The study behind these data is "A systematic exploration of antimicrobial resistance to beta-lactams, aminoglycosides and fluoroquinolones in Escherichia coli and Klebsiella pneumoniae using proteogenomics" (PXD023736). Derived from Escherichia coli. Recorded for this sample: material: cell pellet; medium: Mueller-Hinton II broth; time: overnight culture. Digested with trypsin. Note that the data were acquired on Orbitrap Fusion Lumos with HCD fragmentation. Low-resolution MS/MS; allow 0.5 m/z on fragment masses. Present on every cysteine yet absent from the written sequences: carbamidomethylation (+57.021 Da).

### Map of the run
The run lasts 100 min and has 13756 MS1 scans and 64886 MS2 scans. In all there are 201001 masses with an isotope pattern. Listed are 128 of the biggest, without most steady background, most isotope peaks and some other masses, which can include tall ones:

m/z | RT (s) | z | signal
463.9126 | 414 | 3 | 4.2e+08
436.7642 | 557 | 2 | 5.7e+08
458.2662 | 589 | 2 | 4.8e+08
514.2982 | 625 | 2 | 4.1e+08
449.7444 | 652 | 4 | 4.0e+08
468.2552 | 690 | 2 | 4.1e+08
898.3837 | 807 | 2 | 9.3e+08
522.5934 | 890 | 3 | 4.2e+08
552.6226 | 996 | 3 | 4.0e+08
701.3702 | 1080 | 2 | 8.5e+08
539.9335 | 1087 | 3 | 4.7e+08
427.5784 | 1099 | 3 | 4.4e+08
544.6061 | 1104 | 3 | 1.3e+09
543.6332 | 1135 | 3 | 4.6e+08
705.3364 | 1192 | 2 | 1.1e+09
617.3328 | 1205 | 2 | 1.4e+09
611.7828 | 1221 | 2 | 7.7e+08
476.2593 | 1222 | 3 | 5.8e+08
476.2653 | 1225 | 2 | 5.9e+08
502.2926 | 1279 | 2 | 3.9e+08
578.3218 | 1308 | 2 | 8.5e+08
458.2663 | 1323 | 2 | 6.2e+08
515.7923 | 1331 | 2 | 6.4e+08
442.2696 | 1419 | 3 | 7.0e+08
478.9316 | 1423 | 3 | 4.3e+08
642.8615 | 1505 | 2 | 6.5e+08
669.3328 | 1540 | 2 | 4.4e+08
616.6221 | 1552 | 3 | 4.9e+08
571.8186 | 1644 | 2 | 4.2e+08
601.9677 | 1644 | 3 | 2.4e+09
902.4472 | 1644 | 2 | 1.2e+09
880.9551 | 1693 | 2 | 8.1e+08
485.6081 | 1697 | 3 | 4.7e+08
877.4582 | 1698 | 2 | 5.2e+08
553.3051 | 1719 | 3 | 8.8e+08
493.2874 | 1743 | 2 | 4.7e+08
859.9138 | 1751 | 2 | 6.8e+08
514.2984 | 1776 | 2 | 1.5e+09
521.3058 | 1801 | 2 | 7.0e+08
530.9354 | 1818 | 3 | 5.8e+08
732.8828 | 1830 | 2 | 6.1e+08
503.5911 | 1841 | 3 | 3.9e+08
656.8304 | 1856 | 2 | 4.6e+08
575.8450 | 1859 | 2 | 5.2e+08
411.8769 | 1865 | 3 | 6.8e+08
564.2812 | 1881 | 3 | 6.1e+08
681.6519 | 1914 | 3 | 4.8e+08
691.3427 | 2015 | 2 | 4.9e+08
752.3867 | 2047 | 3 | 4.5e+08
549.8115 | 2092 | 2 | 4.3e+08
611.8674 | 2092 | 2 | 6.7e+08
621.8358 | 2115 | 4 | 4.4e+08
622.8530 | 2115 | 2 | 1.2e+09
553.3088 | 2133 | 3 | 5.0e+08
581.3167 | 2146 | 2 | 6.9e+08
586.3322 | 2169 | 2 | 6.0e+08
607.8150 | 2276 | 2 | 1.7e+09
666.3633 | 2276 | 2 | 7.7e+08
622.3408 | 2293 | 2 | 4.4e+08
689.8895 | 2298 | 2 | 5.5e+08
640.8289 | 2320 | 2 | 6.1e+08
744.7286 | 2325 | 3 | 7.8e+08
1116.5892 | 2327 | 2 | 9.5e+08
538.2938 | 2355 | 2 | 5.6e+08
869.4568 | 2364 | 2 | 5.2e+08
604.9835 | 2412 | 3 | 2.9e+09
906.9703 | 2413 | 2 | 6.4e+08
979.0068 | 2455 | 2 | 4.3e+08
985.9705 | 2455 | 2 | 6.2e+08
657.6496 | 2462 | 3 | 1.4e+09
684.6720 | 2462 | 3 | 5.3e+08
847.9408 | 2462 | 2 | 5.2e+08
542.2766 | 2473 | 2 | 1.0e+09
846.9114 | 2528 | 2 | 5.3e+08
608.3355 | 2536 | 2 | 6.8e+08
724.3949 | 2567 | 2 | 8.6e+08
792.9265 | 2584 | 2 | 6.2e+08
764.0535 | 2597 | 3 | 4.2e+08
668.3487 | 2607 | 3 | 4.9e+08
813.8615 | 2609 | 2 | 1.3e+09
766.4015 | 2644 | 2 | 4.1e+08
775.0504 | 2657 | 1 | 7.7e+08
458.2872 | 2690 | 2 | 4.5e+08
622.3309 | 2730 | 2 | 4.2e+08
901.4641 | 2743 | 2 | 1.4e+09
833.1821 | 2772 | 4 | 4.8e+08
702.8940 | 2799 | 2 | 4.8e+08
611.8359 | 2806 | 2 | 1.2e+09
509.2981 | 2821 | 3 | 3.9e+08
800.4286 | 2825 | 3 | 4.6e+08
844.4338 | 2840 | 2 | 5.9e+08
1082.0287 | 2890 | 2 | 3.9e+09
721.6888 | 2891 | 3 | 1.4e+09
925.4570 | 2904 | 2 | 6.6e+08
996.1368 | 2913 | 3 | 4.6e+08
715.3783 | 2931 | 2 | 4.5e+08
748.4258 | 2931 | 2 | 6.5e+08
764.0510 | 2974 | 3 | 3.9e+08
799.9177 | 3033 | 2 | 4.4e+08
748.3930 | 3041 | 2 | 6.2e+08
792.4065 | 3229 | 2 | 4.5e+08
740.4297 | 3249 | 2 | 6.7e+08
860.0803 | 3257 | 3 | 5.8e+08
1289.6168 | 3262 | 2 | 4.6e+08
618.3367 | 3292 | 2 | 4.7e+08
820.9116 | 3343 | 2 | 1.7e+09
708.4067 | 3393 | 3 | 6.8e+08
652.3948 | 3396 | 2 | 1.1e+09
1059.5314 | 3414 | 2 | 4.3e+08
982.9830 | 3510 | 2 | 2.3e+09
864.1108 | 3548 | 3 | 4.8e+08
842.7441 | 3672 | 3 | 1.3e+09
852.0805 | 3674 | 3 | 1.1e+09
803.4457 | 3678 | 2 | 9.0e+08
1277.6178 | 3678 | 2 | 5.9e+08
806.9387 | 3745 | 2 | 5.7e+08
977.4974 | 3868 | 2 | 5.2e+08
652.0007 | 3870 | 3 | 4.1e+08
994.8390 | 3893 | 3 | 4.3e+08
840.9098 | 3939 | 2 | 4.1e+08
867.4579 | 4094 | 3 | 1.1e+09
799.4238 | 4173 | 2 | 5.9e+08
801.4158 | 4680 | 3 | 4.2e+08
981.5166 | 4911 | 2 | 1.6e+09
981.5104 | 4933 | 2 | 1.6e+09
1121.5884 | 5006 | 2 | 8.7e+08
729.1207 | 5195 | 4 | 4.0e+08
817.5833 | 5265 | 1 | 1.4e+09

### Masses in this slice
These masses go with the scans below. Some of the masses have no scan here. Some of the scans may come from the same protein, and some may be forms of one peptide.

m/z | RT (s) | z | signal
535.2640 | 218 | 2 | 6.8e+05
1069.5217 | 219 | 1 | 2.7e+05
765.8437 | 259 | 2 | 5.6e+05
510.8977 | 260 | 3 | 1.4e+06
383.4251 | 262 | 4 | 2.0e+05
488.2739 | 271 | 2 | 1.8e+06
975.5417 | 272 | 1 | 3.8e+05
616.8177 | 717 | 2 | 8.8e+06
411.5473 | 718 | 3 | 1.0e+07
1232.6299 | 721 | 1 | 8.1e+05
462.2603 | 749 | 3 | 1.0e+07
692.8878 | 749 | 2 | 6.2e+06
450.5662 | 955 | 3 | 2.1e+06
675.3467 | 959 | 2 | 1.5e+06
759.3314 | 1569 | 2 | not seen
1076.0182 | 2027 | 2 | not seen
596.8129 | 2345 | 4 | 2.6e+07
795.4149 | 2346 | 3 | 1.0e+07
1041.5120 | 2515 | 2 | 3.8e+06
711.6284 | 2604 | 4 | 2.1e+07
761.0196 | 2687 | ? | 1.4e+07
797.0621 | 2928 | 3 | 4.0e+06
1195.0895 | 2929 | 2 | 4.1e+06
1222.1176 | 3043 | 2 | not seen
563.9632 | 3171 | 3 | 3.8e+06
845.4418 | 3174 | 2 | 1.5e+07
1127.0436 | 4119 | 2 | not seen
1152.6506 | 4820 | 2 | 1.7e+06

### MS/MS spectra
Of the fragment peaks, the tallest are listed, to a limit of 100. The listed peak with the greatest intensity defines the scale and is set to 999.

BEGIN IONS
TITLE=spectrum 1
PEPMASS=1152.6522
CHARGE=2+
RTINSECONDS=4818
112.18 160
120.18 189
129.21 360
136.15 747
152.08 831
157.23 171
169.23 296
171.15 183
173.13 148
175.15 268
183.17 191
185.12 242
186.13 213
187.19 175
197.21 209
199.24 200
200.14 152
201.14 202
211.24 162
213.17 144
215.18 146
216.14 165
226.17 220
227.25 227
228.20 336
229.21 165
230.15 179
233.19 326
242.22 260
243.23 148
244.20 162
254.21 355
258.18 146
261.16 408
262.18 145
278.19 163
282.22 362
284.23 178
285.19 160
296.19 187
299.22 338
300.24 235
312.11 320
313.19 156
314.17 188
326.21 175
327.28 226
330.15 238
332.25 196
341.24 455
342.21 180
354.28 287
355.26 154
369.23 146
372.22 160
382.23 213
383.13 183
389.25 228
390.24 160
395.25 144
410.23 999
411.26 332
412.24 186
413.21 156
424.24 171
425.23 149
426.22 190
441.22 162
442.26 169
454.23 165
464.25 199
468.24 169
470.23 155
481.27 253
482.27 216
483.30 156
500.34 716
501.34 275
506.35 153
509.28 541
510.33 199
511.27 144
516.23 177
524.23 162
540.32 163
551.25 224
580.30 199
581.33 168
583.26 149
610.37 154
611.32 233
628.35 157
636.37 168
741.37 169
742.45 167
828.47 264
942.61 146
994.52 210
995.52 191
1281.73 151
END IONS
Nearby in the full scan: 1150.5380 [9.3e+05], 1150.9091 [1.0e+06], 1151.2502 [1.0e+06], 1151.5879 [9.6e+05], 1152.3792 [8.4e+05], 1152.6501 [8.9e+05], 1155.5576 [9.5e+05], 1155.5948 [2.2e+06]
Peaks accounted for: 332.25 y(3) +GKK | 500.34 y(5) +PA | 628.35 y(6) +Q | 741.37 y(7) +L | 828.47 y(8) +S | 1281.73 y(12) | 112.18 b(1) +[Gln->pyro-Glu]-Q | 282.22 b(3) +GI | 410.23 b(4) +Q | 509.28 b(5) +V | 580.30 b(6) +A | 129.21 y(1)-H2O | 258.18 y(2)-NH3 | 610.37 y(6)-H2O | 611.32 y(6)-NH3 | 152.08 b(2)-NH3 | 254.21 a(3) | 382.23 a(4) | 481.27 a(5) | 411.26 b(4) 13C | 501.34 y(5) 13C | 510.33 b(5) 13C
Likeliest peptide: [Gln->pyro-Glu]-QGIQVATGDGILNLLSLQPAGKK [very strong, 99%]

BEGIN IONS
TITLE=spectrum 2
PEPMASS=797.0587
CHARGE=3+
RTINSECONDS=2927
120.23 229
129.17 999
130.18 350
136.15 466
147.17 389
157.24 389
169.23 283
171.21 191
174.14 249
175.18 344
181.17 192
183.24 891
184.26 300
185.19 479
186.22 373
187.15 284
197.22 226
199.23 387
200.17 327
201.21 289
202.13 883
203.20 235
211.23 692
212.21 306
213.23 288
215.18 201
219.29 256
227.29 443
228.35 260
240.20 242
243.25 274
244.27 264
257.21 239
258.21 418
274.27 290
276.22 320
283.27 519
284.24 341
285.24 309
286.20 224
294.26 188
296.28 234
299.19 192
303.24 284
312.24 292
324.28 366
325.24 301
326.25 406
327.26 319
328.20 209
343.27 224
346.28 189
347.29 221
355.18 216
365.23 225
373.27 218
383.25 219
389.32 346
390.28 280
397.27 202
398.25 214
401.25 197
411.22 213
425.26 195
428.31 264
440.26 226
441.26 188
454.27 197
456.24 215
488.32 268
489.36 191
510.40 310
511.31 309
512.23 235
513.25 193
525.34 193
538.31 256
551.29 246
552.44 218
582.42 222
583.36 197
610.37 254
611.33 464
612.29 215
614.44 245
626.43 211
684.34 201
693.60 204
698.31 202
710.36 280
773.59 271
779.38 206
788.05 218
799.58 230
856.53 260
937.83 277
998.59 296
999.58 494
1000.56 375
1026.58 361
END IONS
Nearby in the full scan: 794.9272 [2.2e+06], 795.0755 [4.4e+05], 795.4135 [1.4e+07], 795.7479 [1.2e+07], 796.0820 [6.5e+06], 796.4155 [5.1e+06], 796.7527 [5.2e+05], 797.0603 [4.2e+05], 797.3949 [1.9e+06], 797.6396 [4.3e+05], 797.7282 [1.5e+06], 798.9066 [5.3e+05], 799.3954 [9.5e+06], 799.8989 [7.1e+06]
Peaks accounted for: 147.17 y(1) +K | 276.22 y(2) +E | 347.29 y(3) +A | 510.40 y(4) +Y | 611.33 y(5) +T | 710.36 y(6) +V | 698.31 y(12)++ | 296.28 b(3) +[Gln->pyro-Glu]-QLA | 411.22 b(4) +D | 129.17 y(1)-H2O | 551.29 b(6)-H2O | 136.15 immonium Y | 612.29 y(5) 13C
Likeliest peptide: [Gln->pyro-Glu]-QLADGTAKPEVQDETLVTYAEK [strong, 90%]

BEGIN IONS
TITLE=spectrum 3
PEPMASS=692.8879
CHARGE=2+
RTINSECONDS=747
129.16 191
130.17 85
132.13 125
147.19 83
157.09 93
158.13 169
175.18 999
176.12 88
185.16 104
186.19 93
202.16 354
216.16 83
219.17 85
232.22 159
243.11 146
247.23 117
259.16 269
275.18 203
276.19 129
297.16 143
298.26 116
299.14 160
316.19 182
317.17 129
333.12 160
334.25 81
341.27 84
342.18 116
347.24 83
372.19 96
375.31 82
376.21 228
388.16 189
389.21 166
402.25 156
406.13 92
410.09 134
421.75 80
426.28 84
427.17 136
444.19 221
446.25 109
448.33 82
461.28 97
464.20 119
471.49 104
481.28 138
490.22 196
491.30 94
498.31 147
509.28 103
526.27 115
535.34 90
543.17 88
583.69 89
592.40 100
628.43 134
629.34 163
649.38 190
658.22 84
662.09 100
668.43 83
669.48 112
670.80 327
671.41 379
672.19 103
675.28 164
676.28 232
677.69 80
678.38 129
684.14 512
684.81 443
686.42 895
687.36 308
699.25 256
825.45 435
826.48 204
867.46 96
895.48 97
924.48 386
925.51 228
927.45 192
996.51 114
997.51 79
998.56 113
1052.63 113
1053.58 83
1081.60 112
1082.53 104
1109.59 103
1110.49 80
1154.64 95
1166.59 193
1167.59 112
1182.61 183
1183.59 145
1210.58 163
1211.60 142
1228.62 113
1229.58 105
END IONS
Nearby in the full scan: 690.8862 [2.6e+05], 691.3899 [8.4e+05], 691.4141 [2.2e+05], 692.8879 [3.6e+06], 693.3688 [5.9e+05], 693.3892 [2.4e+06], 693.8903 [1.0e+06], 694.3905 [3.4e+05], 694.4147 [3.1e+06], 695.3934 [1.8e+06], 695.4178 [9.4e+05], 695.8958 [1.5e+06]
Peaks accounted for: 175.18 y(1) +R | 490.22 y(4) +TLT | 686.42 y(6) +PV | 471.49 y(8)++ +VR | 202.16 b(2) +SN | 316.19 b(3) +N | 444.19 b(4) +Q | 543.17 b(5) +V | 699.25 b(6) +R | 895.48 b(8) +PV | 996.51 b(9) +T | 1109.59 b(10) +L | 1210.58 b(11) +T | 157.09 y(1)-H2O | 158.13 y(1)-NH3 | 259.16 y(2)-NH3 | 372.19 y(3)-NH3 | 825.45 y(7)-NH3 | 185.16 b(2)-NH3 | 299.14 b(3)-NH3 | 426.28 b(4)-H2O | 427.17 b(4)-NH3 | 526.27 b(5)-NH3 | 684.14 precursor-H2O++ | 684.81 precursor-NH3++ | 687.36 y(6) 13C | 826.48 y(7)-NH3 13C | 997.51 b(9) 13C | 1110.49 b(10) 13C | 1211.60 b(11) 13C
Likeliest peptide: SNNQVRPVTLTR [very strong, 99%]

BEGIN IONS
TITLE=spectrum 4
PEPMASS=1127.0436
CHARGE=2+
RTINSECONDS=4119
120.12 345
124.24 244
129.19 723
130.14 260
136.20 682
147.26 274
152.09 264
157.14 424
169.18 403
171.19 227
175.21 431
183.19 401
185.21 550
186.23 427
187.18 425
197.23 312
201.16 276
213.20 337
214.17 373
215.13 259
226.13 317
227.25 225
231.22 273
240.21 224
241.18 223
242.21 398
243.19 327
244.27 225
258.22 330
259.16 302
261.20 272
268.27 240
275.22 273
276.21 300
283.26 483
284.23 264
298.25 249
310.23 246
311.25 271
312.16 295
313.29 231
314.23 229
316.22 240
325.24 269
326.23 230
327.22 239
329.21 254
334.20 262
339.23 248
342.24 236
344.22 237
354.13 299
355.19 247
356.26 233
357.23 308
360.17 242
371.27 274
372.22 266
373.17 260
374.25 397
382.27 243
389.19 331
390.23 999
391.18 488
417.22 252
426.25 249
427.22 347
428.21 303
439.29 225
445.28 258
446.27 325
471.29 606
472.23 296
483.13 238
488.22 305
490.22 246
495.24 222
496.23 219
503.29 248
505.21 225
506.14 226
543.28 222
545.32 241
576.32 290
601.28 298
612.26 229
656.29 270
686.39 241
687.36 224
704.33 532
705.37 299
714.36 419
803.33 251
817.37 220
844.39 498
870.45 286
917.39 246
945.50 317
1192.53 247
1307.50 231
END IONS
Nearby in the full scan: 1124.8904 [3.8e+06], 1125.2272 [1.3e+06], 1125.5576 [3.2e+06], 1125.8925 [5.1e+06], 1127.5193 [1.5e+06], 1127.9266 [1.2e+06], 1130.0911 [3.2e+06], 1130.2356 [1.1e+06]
Peaks accounted for: 175.21 y(1) +R | 276.21 y(2) +T | 390.23 y(4) +GG | 505.21 y(5) +D | 576.32 y(6) +A | 704.33 y(7) +Q | 185.21 b(2) +AL | 242.21 b(3) +G | 371.27 b(4) +E | 316.22 y(3)-NH3 | 686.39 y(7)-H2O | 601.28 b(6)-H2O | 714.36 b(7)-H2O | 157.14 a(2) | 214.17 a(3) | 817.37 y(8) or y(15)++ | 120.12 immonium F | 705.37 y(7) 13C
Likeliest peptide: ALGEFTITLDCDVLQADGGTR with an M+1 precursor [very weak, 25%] / ALGEFTITLDCDVLQ[Deamidated]ADGGTR [very weak, 10%]
The extra dalton could be deamidation or an isotope peak.

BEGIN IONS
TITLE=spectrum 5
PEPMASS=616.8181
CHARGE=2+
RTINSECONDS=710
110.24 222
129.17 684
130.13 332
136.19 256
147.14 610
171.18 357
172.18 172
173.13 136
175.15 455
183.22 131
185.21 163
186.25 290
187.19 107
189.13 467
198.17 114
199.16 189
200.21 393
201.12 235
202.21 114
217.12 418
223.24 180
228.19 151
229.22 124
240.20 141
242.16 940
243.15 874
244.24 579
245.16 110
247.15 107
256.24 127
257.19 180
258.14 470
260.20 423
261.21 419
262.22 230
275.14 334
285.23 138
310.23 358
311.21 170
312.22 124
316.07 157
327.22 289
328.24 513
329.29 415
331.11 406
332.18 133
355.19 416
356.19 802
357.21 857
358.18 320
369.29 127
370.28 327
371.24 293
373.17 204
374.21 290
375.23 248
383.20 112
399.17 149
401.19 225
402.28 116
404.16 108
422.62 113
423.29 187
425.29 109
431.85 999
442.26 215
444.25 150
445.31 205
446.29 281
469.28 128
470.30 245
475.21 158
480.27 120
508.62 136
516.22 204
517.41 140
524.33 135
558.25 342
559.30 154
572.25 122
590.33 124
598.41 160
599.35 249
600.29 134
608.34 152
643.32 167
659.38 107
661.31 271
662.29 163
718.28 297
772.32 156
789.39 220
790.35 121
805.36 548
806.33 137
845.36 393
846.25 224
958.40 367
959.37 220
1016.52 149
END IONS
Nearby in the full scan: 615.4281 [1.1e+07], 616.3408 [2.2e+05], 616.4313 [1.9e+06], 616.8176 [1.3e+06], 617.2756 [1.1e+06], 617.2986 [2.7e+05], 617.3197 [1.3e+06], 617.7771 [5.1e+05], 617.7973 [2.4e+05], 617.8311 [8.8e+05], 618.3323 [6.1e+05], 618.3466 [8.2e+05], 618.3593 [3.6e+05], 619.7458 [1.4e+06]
Peaks accounted for: 147.14 y(1) +K | 310.23 y(2) +Y | 423.29 y(3) +L | 524.33 y(4) +T | 661.31 y(5) +H | 789.39 y(6) +Q | 1016.52 y(8) +NI | 217.12 b(2) +SE | 331.11 b(3) +N | 444.25 b(4) +I | 572.25 b(5) +Q | 129.17 y(1)-H2O | 199.16 b(2)-H2O | 189.13 a(2) | 110.24 immonium H | 136.19 immonium Y | 790.35 y(6) 13C
Likeliest peptide: SENIQHTLYK [very strong, 99%]

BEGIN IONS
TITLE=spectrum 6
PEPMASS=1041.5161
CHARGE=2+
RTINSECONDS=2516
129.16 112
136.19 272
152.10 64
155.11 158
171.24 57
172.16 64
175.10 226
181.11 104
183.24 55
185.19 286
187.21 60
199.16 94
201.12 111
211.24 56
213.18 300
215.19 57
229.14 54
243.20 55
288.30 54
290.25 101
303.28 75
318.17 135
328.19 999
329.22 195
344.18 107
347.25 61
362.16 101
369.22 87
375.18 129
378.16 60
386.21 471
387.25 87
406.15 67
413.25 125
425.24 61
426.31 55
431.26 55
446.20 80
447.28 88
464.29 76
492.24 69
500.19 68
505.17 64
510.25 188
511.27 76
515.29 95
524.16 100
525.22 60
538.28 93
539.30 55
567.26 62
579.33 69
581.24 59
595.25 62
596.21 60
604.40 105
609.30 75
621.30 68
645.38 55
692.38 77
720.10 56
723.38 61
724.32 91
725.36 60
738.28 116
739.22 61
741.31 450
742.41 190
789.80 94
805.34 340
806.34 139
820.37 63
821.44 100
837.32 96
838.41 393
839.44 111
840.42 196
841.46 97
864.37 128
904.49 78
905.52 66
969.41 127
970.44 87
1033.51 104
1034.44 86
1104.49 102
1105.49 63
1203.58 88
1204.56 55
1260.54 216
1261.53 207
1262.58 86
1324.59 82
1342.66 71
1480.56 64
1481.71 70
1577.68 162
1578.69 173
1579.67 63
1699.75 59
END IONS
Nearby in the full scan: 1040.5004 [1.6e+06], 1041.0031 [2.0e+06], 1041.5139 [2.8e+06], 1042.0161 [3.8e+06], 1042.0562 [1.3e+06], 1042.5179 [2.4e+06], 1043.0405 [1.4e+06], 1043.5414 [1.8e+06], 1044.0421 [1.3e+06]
Peaks accounted for: 175.10 y(1) +R | 303.28 y(2) +K | 579.33 y(4) +EM[Oxidation] | 805.34 y(6) +PE | 904.49 y(7) +V | 1033.51 y(8) +E | 1104.49 y(9) +A | 1324.59 y(11) +GY | 821.44 y(14)++ +PGY | 213.18 b(2) +LV | 328.19 b(3) +D | 538.28 b(5) +LP | 595.25 b(6) +G | 185.19 a(2) | 413.25 a(4) | 510.25 a(5) | 567.26 a(6) | 136.19 immonium Y | 806.34 y(6) 13C | 1034.44 y(8) 13C | 1105.49 y(9) 13C
Likeliest peptide: LVDLPGYGYAEVPEEM[Oxidation]KR [very strong, 99%]

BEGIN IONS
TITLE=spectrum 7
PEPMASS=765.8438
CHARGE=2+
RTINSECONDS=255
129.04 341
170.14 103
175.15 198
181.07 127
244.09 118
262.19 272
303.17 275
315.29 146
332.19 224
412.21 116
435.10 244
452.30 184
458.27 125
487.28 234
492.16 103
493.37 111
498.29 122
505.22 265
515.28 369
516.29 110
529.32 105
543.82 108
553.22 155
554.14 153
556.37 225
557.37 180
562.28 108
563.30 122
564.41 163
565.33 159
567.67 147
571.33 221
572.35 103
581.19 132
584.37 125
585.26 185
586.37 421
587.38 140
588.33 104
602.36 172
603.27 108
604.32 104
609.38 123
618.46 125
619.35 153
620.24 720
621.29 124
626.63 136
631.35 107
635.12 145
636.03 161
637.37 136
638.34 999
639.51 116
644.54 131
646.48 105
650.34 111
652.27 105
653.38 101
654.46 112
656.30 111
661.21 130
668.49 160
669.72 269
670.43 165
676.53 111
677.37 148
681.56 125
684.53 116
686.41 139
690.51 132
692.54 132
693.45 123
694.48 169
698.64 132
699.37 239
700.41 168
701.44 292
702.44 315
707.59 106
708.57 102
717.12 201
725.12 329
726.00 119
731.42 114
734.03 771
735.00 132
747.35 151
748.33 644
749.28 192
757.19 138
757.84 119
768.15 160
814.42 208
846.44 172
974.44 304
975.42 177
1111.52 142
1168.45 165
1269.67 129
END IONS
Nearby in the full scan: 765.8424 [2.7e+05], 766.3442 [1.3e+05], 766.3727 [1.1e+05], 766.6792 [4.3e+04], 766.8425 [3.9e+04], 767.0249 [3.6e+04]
Peaks accounted for: 303.17 y(2) +RK | 515.28 y(4) +PD | 586.37 y(5) +A | 699.37 y(6) +I | 814.42 y(7) +D | 974.44 y(8) +C | 1111.52 y(9) +H | 556.37 y(9)++ | 1168.45 y(10) +G | 1269.67 y(11) +T | 262.19 b(2) +NM[Oxidation] | 717.12 b(6) | 129.04 y(1)-H2O | 498.29 y(4)-NH3 | 244.09 b(2)-H2O | 516.29 y(4) 13C | 587.38 y(5) 13C | 975.42 y(8) 13C
Likeliest peptide: NM[Oxidation]TGHCDIAPDRK [very strong, 99%]

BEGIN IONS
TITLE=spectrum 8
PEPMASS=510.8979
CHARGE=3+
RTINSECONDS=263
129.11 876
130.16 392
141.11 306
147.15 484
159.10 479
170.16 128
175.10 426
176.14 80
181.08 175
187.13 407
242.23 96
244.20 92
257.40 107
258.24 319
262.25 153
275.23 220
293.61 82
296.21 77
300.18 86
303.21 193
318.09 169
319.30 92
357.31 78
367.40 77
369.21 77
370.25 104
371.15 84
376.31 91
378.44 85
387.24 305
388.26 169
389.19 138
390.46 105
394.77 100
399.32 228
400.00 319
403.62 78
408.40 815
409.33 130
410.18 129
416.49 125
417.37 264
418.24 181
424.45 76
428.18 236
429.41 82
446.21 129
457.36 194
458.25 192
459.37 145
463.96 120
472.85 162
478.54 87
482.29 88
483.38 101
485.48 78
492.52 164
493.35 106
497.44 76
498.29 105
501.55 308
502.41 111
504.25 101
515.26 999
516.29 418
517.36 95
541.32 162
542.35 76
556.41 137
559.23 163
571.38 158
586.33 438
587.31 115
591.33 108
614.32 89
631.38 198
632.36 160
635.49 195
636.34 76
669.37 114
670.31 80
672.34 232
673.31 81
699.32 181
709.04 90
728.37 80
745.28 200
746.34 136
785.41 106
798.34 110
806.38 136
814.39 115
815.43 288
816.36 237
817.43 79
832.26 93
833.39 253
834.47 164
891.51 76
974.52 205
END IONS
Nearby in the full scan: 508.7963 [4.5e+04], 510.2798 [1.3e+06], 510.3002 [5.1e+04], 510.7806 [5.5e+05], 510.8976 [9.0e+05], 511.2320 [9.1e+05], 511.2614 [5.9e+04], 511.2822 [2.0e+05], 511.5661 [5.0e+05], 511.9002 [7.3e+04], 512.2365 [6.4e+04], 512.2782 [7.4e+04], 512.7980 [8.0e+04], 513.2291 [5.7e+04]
The same neutral mass as scan 7, in a different charge state and at about the same time. Recurring here: that scan's y(2), y(4), y(5), y(7), y(8) and y(9)++.
Peaks accounted for: 147.15 y(1) +K | 303.21 y(2) +R | 515.26 y(4) +PD | 258.24 y(4)++ | 586.33 y(5) +A | 814.39 y(7) +DI | 974.52 y(8) +C | 556.41 y(9)++ +H | 635.49 y(11)++ +TG | 709.04 y(12)++ +M[Oxidation] | 832.26 b(7) | 129.11 y(1)-H2O | 497.44 y(4)-H2O | 699.32 y(6) or b(6)-H2O | 516.29 y(4) 13C | 587.31 y(5) 13C
Likeliest peptide: NM[Oxidation]TGHCDIAPDRK [very strong, 99%]

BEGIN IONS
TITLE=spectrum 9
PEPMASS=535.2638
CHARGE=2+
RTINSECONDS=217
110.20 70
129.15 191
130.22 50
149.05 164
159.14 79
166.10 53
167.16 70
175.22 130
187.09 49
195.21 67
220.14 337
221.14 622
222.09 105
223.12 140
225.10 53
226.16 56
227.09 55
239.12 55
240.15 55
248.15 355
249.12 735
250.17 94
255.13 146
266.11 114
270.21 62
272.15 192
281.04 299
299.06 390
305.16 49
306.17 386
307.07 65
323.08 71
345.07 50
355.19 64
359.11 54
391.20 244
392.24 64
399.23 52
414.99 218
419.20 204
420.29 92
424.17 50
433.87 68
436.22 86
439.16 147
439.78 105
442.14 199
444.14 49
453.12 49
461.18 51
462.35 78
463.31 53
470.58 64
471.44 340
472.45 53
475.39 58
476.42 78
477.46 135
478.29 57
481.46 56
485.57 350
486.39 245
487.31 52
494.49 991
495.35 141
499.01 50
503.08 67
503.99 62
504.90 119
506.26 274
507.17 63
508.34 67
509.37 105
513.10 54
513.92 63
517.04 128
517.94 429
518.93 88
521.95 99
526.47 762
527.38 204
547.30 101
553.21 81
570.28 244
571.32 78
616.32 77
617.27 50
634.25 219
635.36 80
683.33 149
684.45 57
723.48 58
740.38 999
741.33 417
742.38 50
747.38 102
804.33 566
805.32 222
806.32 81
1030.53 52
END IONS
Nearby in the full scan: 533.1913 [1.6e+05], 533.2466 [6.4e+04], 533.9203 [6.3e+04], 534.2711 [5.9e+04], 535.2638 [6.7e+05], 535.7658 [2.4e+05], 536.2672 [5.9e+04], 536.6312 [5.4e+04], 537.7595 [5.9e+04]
Peaks accounted for: 175.22 y(1) +R | 272.15 y(2) +P | 419.20 y(3) +M[Oxidation] | 506.26 y(4) +S | 634.25 y(5) +Q | 747.38 y(6) +L | 804.33 y(7) +G | 471.44 y(8)++ +H | 266.11 b(2) +QH | 323.08 b(3) +G | 436.22 b(4) +L | 255.13 y(2)-NH3 | 616.32 y(5)-H2O | 248.15 b(2)-H2O | 249.12 b(2)-NH3 | 305.16 b(3)-H2O | 306.17 b(3)-NH3 | 547.30 b(5)-NH3 | 526.47 precursor-H2O++ | 110.20 immonium H | 507.17 y(4) 13C | 635.36 y(5) 13C | 805.32 y(7) 13C
Likeliest peptide: QHGLQSM[Oxidation]PR [very strong, 99%]

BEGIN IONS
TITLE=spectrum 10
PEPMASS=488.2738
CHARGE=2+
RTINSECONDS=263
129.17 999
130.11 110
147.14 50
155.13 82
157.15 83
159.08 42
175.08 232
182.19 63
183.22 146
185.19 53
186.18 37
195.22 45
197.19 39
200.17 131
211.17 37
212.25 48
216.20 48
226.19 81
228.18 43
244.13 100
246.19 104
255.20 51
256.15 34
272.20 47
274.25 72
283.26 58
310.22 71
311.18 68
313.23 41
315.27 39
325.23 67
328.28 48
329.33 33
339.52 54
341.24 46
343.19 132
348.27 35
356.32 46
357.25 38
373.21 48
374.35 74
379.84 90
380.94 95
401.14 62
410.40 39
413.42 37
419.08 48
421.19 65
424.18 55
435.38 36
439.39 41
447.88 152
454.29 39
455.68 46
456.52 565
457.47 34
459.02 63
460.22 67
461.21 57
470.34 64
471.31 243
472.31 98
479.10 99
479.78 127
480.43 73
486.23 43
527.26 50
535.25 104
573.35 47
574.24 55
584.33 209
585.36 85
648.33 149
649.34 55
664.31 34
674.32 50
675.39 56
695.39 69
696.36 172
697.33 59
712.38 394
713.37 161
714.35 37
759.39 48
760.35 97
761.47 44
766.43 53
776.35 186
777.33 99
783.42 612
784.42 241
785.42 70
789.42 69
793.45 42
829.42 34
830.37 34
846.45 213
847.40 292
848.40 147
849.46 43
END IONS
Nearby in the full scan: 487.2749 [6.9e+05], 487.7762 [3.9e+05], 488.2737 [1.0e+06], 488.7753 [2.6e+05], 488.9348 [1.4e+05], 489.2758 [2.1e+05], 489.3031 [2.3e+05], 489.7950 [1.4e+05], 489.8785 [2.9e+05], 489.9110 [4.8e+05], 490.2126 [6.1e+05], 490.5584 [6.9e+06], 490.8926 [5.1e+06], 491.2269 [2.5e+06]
Peaks accounted for: 175.08 y(1) +R | 274.25 y(2) +V | 421.19 y(3) +M[Oxidation] | 535.25 y(4) +N | 648.33 y(5) +L | 776.35 y(6) +Q | 847.40 y(7) +A | 200.17 b(2) +KA | 157.15 y(1)-H2O | 759.39 y(6)-NH3 | 182.19 b(2)-H2O | 310.22 b(3)-H2O | 783.42 b(7)-H2O | 479.10 precursor-H2O++ | 649.34 y(5) 13C | 777.33 y(6) 13C | 848.40 y(7) 13C
Likeliest peptide: KAQLNM[Oxidation]VR [very strong, 99%]

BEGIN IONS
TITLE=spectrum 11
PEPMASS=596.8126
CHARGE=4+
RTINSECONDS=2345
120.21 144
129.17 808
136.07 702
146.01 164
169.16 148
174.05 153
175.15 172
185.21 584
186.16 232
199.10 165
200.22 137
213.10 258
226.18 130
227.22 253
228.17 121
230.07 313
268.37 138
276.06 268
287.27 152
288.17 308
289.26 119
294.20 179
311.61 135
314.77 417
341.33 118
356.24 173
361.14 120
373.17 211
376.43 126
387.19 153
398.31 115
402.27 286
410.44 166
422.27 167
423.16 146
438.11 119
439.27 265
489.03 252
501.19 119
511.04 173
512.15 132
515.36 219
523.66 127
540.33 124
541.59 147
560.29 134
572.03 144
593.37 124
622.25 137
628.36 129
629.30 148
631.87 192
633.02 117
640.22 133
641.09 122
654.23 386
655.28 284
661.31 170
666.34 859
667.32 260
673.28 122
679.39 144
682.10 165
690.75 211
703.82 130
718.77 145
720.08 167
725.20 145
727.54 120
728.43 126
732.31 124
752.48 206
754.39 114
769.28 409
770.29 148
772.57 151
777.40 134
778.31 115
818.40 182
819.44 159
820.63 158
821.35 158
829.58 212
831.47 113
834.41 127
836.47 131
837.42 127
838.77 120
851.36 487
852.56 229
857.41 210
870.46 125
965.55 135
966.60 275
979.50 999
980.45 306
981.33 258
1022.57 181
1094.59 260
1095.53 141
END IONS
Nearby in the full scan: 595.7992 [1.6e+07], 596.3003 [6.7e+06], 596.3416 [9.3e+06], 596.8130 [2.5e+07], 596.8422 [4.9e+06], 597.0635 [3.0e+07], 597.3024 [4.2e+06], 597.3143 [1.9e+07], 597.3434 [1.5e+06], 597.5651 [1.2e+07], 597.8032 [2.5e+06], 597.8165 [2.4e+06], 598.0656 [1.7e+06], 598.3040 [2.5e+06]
Peaks accounted for: 175.15 y(1) +R | 276.06 y(2) +T | 439.27 y(3) +Y | 540.33 y(4) +T | 654.23 y(5) +N | 769.28 y(6) +D | 979.50 y(8) +PL | 1094.59 y(9) +D | 640.22 y(11)++ +GK | 690.75 y(12)++ +T | 772.57 y(13)++ +Y | 829.58 y(15)++ +GG | 1022.57 y(18)++ +PW[Trp->Kynurenin]V | 213.10 b(2) +LV | 628.36 b(5) +KPW[Trp->Kynurenin] | 314.77 b(5)++ | 185.21 a(2) | 136.07 immonium Y | 770.29 y(6) 13C | 980.45 y(8) 13C | 1095.53 y(9) 13C
Likeliest peptide: LVKPW[Trp->Kynurenin]VGGYTGKDPLDNTYTR [strong, 90%]

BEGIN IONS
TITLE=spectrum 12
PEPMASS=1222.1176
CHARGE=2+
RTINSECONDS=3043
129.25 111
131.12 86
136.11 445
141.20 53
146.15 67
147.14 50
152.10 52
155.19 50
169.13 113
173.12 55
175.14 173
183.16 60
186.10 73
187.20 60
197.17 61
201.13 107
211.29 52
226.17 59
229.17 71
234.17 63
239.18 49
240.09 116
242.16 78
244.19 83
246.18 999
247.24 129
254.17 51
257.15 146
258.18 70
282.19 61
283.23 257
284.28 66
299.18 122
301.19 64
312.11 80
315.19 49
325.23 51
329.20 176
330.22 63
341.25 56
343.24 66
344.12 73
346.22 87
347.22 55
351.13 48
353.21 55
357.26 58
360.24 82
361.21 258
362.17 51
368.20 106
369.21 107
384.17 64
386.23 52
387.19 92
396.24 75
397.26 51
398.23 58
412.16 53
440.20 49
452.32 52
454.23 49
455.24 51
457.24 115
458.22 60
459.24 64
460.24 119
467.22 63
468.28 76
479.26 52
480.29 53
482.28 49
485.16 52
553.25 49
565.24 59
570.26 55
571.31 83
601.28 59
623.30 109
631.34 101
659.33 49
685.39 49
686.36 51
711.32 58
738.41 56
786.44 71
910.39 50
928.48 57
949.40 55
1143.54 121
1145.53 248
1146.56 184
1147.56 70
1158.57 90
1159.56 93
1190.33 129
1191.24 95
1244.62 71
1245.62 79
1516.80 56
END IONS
Peaks accounted for: 175.14 y(1) +R | 246.18 y(2) +A | 361.21 y(3) +N[Deamidated] | 460.24 y(4) +V | 623.30 y(5) +Y | 786.44 y(6) +Y | 949.40 y(7) +Y | 1145.53 y(9) +PV | 1244.62 y(10) +V | 201.13 b(2) +AE | 329.20 b(3) +Q | 457.24 b(4) +Q | 570.26 b(5) +L | 685.39 b(6) +D | 928.48 b(8) +KD | 229.17 y(2)-NH3 | 343.24 y(3)-H2O | 344.12 y(3)-NH3 | 183.16 b(2)-H2O | 312.11 b(3)-NH3 | 440.20 b(4)-NH3 | 553.25 b(5)-NH3 | 910.39 b(8)-H2O | 173.12 a(2) | 301.19 a(3) | 136.11 immonium Y | 362.17 y(3) 13C | 1146.56 y(9) 13C
Likeliest peptide: AEQQLDKDSAIVPVYYYVN[Deamidated]AR [very strong, 98%]

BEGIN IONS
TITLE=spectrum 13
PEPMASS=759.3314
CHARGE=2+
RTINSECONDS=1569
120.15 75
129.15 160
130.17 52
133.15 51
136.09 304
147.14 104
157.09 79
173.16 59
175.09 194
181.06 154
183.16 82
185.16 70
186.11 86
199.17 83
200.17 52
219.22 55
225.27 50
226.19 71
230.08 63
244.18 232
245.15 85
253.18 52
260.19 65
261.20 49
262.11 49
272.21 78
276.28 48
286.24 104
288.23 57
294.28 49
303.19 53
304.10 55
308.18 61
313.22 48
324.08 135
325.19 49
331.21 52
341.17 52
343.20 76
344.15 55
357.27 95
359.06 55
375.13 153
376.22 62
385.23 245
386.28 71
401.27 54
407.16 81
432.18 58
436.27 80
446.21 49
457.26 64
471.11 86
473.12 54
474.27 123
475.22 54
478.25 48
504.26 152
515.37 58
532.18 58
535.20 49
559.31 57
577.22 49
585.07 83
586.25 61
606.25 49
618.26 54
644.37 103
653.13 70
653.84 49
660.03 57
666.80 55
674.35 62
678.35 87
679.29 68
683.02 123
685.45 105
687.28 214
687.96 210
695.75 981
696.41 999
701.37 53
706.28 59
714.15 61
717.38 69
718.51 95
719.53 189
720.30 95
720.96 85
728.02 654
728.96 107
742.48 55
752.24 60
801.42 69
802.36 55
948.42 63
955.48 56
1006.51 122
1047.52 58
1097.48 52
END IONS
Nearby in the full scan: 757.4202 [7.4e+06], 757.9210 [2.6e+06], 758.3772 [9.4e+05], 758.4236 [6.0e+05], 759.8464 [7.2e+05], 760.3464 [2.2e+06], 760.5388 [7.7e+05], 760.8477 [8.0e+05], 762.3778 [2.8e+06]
Peaks accounted for: 147.14 y(1) +K | 244.18 y(2) +P | 343.20 y(3) +V | 457.26 y(4) +N | 717.38 y(6) +PY | 948.42 y(8) +AC | 1047.52 y(9) +V | 324.08 b(2) +YC | 471.11 b(3) +M[Oxidation] | 801.42 b(6) +VAC | 129.15 y(1)-H2O | 226.19 y(2)-H2O
Likeliest peptide: YCM[Oxidation]VACPYNVPK [strong, 90%]

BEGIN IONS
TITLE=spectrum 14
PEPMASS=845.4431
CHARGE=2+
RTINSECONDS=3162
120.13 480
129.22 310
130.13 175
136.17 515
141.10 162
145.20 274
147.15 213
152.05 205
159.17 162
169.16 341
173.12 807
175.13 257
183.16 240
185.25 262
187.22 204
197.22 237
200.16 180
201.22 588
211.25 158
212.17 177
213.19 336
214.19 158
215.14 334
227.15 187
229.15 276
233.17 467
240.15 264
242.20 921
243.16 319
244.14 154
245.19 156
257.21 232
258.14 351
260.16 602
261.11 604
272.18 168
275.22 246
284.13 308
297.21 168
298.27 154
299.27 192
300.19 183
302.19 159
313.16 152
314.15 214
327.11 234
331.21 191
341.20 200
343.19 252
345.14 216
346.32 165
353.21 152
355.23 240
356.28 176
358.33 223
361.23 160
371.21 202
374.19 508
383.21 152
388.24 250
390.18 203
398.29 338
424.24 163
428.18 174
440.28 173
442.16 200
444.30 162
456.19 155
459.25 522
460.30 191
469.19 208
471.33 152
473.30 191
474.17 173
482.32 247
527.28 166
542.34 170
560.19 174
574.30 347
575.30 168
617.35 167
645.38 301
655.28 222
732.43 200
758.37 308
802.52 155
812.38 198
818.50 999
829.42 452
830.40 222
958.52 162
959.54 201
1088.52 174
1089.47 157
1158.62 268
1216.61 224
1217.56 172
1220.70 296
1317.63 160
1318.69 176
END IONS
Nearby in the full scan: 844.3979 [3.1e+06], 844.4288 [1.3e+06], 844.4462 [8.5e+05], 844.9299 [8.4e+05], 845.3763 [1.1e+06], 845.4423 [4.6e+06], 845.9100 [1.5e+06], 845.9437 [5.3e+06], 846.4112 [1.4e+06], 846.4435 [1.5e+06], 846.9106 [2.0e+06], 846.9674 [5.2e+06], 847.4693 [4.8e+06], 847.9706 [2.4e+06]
Peaks accounted for: 147.15 y(1) +K | 275.22 y(2) +Q | 388.24 y(3) +L | 459.25 y(4) +A | 574.30 y(5) +D | 645.38 y(6) +A | 758.37 y(7) +L | 829.42 y(8) +A | 1088.52 y(10) +CV | 1216.61 y(12) +GA | 1317.63 y(13) +T | 173.12 b(2) +TA | 260.16 b(3) +S | 258.14 y(2)-NH3 | 371.21 y(3)-NH3 | 355.23 b(4)-H2O | 456.19 b(5)-H2O | 345.14 a(4) | 460.30 y(4) 13C | 575.30 y(5) 13C | 830.40 y(8) 13C | 1217.56 y(12) 13C
Likeliest peptide: TASITGACVALADALQK [very strong, 99%]

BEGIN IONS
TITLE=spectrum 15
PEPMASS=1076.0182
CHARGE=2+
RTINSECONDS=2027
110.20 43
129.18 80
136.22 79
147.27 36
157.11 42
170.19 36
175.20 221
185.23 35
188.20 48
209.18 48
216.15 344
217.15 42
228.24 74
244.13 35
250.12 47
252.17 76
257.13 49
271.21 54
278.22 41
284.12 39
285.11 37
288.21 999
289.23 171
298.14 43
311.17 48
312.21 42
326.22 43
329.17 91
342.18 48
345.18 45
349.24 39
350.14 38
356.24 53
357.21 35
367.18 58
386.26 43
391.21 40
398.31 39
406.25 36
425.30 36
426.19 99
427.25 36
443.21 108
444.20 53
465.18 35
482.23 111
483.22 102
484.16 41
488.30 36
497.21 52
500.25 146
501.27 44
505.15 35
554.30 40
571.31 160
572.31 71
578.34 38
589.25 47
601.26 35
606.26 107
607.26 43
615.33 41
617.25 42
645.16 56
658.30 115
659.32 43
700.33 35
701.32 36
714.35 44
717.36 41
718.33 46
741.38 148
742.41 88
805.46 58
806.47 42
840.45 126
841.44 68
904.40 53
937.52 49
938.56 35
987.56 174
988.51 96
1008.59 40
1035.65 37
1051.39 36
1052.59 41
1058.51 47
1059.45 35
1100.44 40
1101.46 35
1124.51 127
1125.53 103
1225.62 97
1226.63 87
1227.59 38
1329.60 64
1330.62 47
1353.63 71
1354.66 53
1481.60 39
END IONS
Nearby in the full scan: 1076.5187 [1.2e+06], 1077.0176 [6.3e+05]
Peaks accounted for: 175.20 y(1) +R | 288.21 y(2) +I | 500.25 y(4) +PD | 571.31 y(5) +A | 658.30 y(6) +S | 805.46 y(7) +M[Oxidation] | 904.40 y(8) +V | 216.15 b(2) +TN | 329.17 b(3) +L | 443.21 b(4) +N | 606.26 b(5) +Y | 1100.44 b(9) | 157.11 y(1)-H2O | 271.21 y(2)-NH3 | 386.26 y(3)-NH3 | 482.23 y(4)-H2O | 554.30 y(5)-NH3 | 311.17 b(3)-H2O | 425.30 b(4)-H2O | 426.19 b(4)-NH3 | 589.25 b(5)-NH3 | 717.36 b(6)-NH3 | 1329.60 b(11)-NH3 | 188.20 a(2) | 578.34 a(5) | 110.20 immonium H | 427.25 b(4)-NH3 13C | 501.27 y(4) 13C | 572.31 y(5) 13C | 607.26 b(5) 13C | 659.32 y(6) 13C | 1101.46 b(9) 13C | 1330.62 b(11)-NH3 13C
Likeliest peptide: TNLNYQQTHFVM[Oxidation]SAPDIR [very strong, 99%]

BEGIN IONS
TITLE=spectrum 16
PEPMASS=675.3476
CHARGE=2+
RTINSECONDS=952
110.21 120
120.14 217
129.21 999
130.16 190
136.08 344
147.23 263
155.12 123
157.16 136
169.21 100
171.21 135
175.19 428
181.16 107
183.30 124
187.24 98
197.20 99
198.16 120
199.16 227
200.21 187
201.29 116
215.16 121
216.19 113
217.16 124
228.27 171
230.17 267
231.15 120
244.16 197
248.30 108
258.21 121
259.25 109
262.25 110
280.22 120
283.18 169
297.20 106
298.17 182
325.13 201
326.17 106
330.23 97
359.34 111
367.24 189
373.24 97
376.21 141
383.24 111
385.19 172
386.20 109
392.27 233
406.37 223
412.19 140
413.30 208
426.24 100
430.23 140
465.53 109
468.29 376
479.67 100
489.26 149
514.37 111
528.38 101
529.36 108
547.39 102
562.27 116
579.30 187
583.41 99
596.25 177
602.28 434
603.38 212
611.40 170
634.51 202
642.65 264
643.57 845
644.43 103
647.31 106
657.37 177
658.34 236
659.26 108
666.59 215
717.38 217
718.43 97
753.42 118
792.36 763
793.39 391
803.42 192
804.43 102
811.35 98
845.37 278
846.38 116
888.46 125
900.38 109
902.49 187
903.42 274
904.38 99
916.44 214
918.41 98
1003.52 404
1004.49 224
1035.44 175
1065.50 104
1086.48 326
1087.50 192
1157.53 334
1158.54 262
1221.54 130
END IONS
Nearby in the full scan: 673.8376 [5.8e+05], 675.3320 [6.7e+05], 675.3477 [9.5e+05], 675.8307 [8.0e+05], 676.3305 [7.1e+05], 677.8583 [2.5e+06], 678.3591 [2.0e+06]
Peaks accounted for: 175.19 y(1) +R | 262.25 y(2) +S | 376.21 y(3) +N | 489.26 y(4) +L | 602.28 y(5) +L | 717.38 y(6) +D | 845.37 y(7) +Q | 916.44 y(8) +A | 1003.52 y(9) +S | 1221.54 y(11) +AM[Oxidation] | 611.40 y(11)++ | 157.16 y(1)-H2O | 244.16 y(2)-H2O | 330.23 b(3)-NH3 | 1157.53 b(11)-H2O | 666.59 precursor-H2O++ | 603.38 y(5) 13C | 718.43 y(6) 13C | 846.38 y(7) 13C | 1004.49 y(9) 13C
Likeliest peptide: KAM[Oxidation]SAQDLLNSR [very strong, 99%]

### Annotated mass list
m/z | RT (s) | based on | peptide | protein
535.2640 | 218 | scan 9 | QHGLQSM[Oxidation]PR | hycB
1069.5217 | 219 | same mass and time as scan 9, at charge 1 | QHGLQSM[Oxidation]PR | hycB
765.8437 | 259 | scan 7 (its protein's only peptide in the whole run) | NM[Oxidation]TGHCDIAPDRK | ampD (rests on one peptide)
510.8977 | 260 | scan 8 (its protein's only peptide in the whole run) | NM[Oxidation]TGHCDIAPDRK | ampD (rests on one peptide)
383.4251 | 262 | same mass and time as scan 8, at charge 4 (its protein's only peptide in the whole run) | NM[Oxidation]TGHCDIAPDRK | ampD (rests on one peptide)
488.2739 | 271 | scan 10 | KAQLNM[Oxidation]VR | engB
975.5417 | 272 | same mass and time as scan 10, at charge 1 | KAQLNM[Oxidation]VR | engB
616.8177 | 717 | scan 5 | SENIQHTLYK | hybA
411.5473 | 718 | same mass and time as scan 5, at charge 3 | SENIQHTLYK | hybA
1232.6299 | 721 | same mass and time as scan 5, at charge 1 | SENIQHTLYK | hybA
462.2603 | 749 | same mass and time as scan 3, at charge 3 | SNNQVRPVTLTR | rph
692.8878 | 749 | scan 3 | SNNQVRPVTLTR | rph
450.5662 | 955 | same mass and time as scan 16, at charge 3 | KAM[Oxidation]SAQDLLNSR | fmt
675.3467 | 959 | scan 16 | KAM[Oxidation]SAQDLLNSR | fmt
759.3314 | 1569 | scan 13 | YCM[Oxidation]VACPYNVPK | hybA
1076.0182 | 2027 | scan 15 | TNLNYQQTHFVM[Oxidation]SAPDIR | engB
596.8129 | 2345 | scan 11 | LVKPW[Trp->Kynurenin]VGGYTGKDPLDNTYTR | oppA
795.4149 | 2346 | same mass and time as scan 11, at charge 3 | LVKPW[Trp->Kynurenin]VGGYTGKDPLDNTYTR | oppA
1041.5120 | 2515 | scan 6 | LVDLPGYGYAEVPEEM[Oxidation]KR | engB
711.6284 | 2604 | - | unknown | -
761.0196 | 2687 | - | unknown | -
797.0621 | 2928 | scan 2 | [Gln->pyro-Glu]-QLADGTAKPEVQDETLVTYAEK | fmt
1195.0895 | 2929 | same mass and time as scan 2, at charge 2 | [Gln->pyro-Glu]-QLADGTAKPEVQDETLVTYAEK | fmt
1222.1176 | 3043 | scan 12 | AEQQLDKDSAIVPVYYYVN[Deamidated]AR | oppA
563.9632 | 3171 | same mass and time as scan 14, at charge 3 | TASITGACVALADALQK | rph
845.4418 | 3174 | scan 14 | TASITGACVALADALQK | rph
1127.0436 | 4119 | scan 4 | ALGEFTITLDCDVLQADGGTR with an M+1 precursor (only a guess) | rph, if the peptide is right
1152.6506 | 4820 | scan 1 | [Gln->pyro-Glu]-QGIQVATGDGILNLLSLQPAGKK | fmt

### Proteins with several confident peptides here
- Scans 1, 2 and 16: 3 peptides of Methionyl-tRNA formyltransferase (fmt, Q8X8F1). These scans cover residues 186-207 and 271-304 of its 315 residues.
- Scans 3 and 14: 2 peptides of Ribonuclease PH (rph, P66680). These scans cover residues 7-18 and 127-143 of its 238 residues. Scan 4 may belong here too.
- Scans 5 and 13: 2 peptides of Hydrogenase-2 operon protein HybA (hybA, P0AAJ9). These scans cover residues 150-161 and 286-295 of its 328 residues.
- Scans 6, 10 and 15: 3 peptides of Probable GTP-binding protein EngB (engB, Q8X8H0). These scans cover residues 2-19, 76-93 and 156-163 of its 210 residues.
- Scans 11 and 12: 2 peptides of Periplasmic oligopeptide-binding protein OppA (oppA, P23843). These scans cover residues 495-536 of its 543 residues.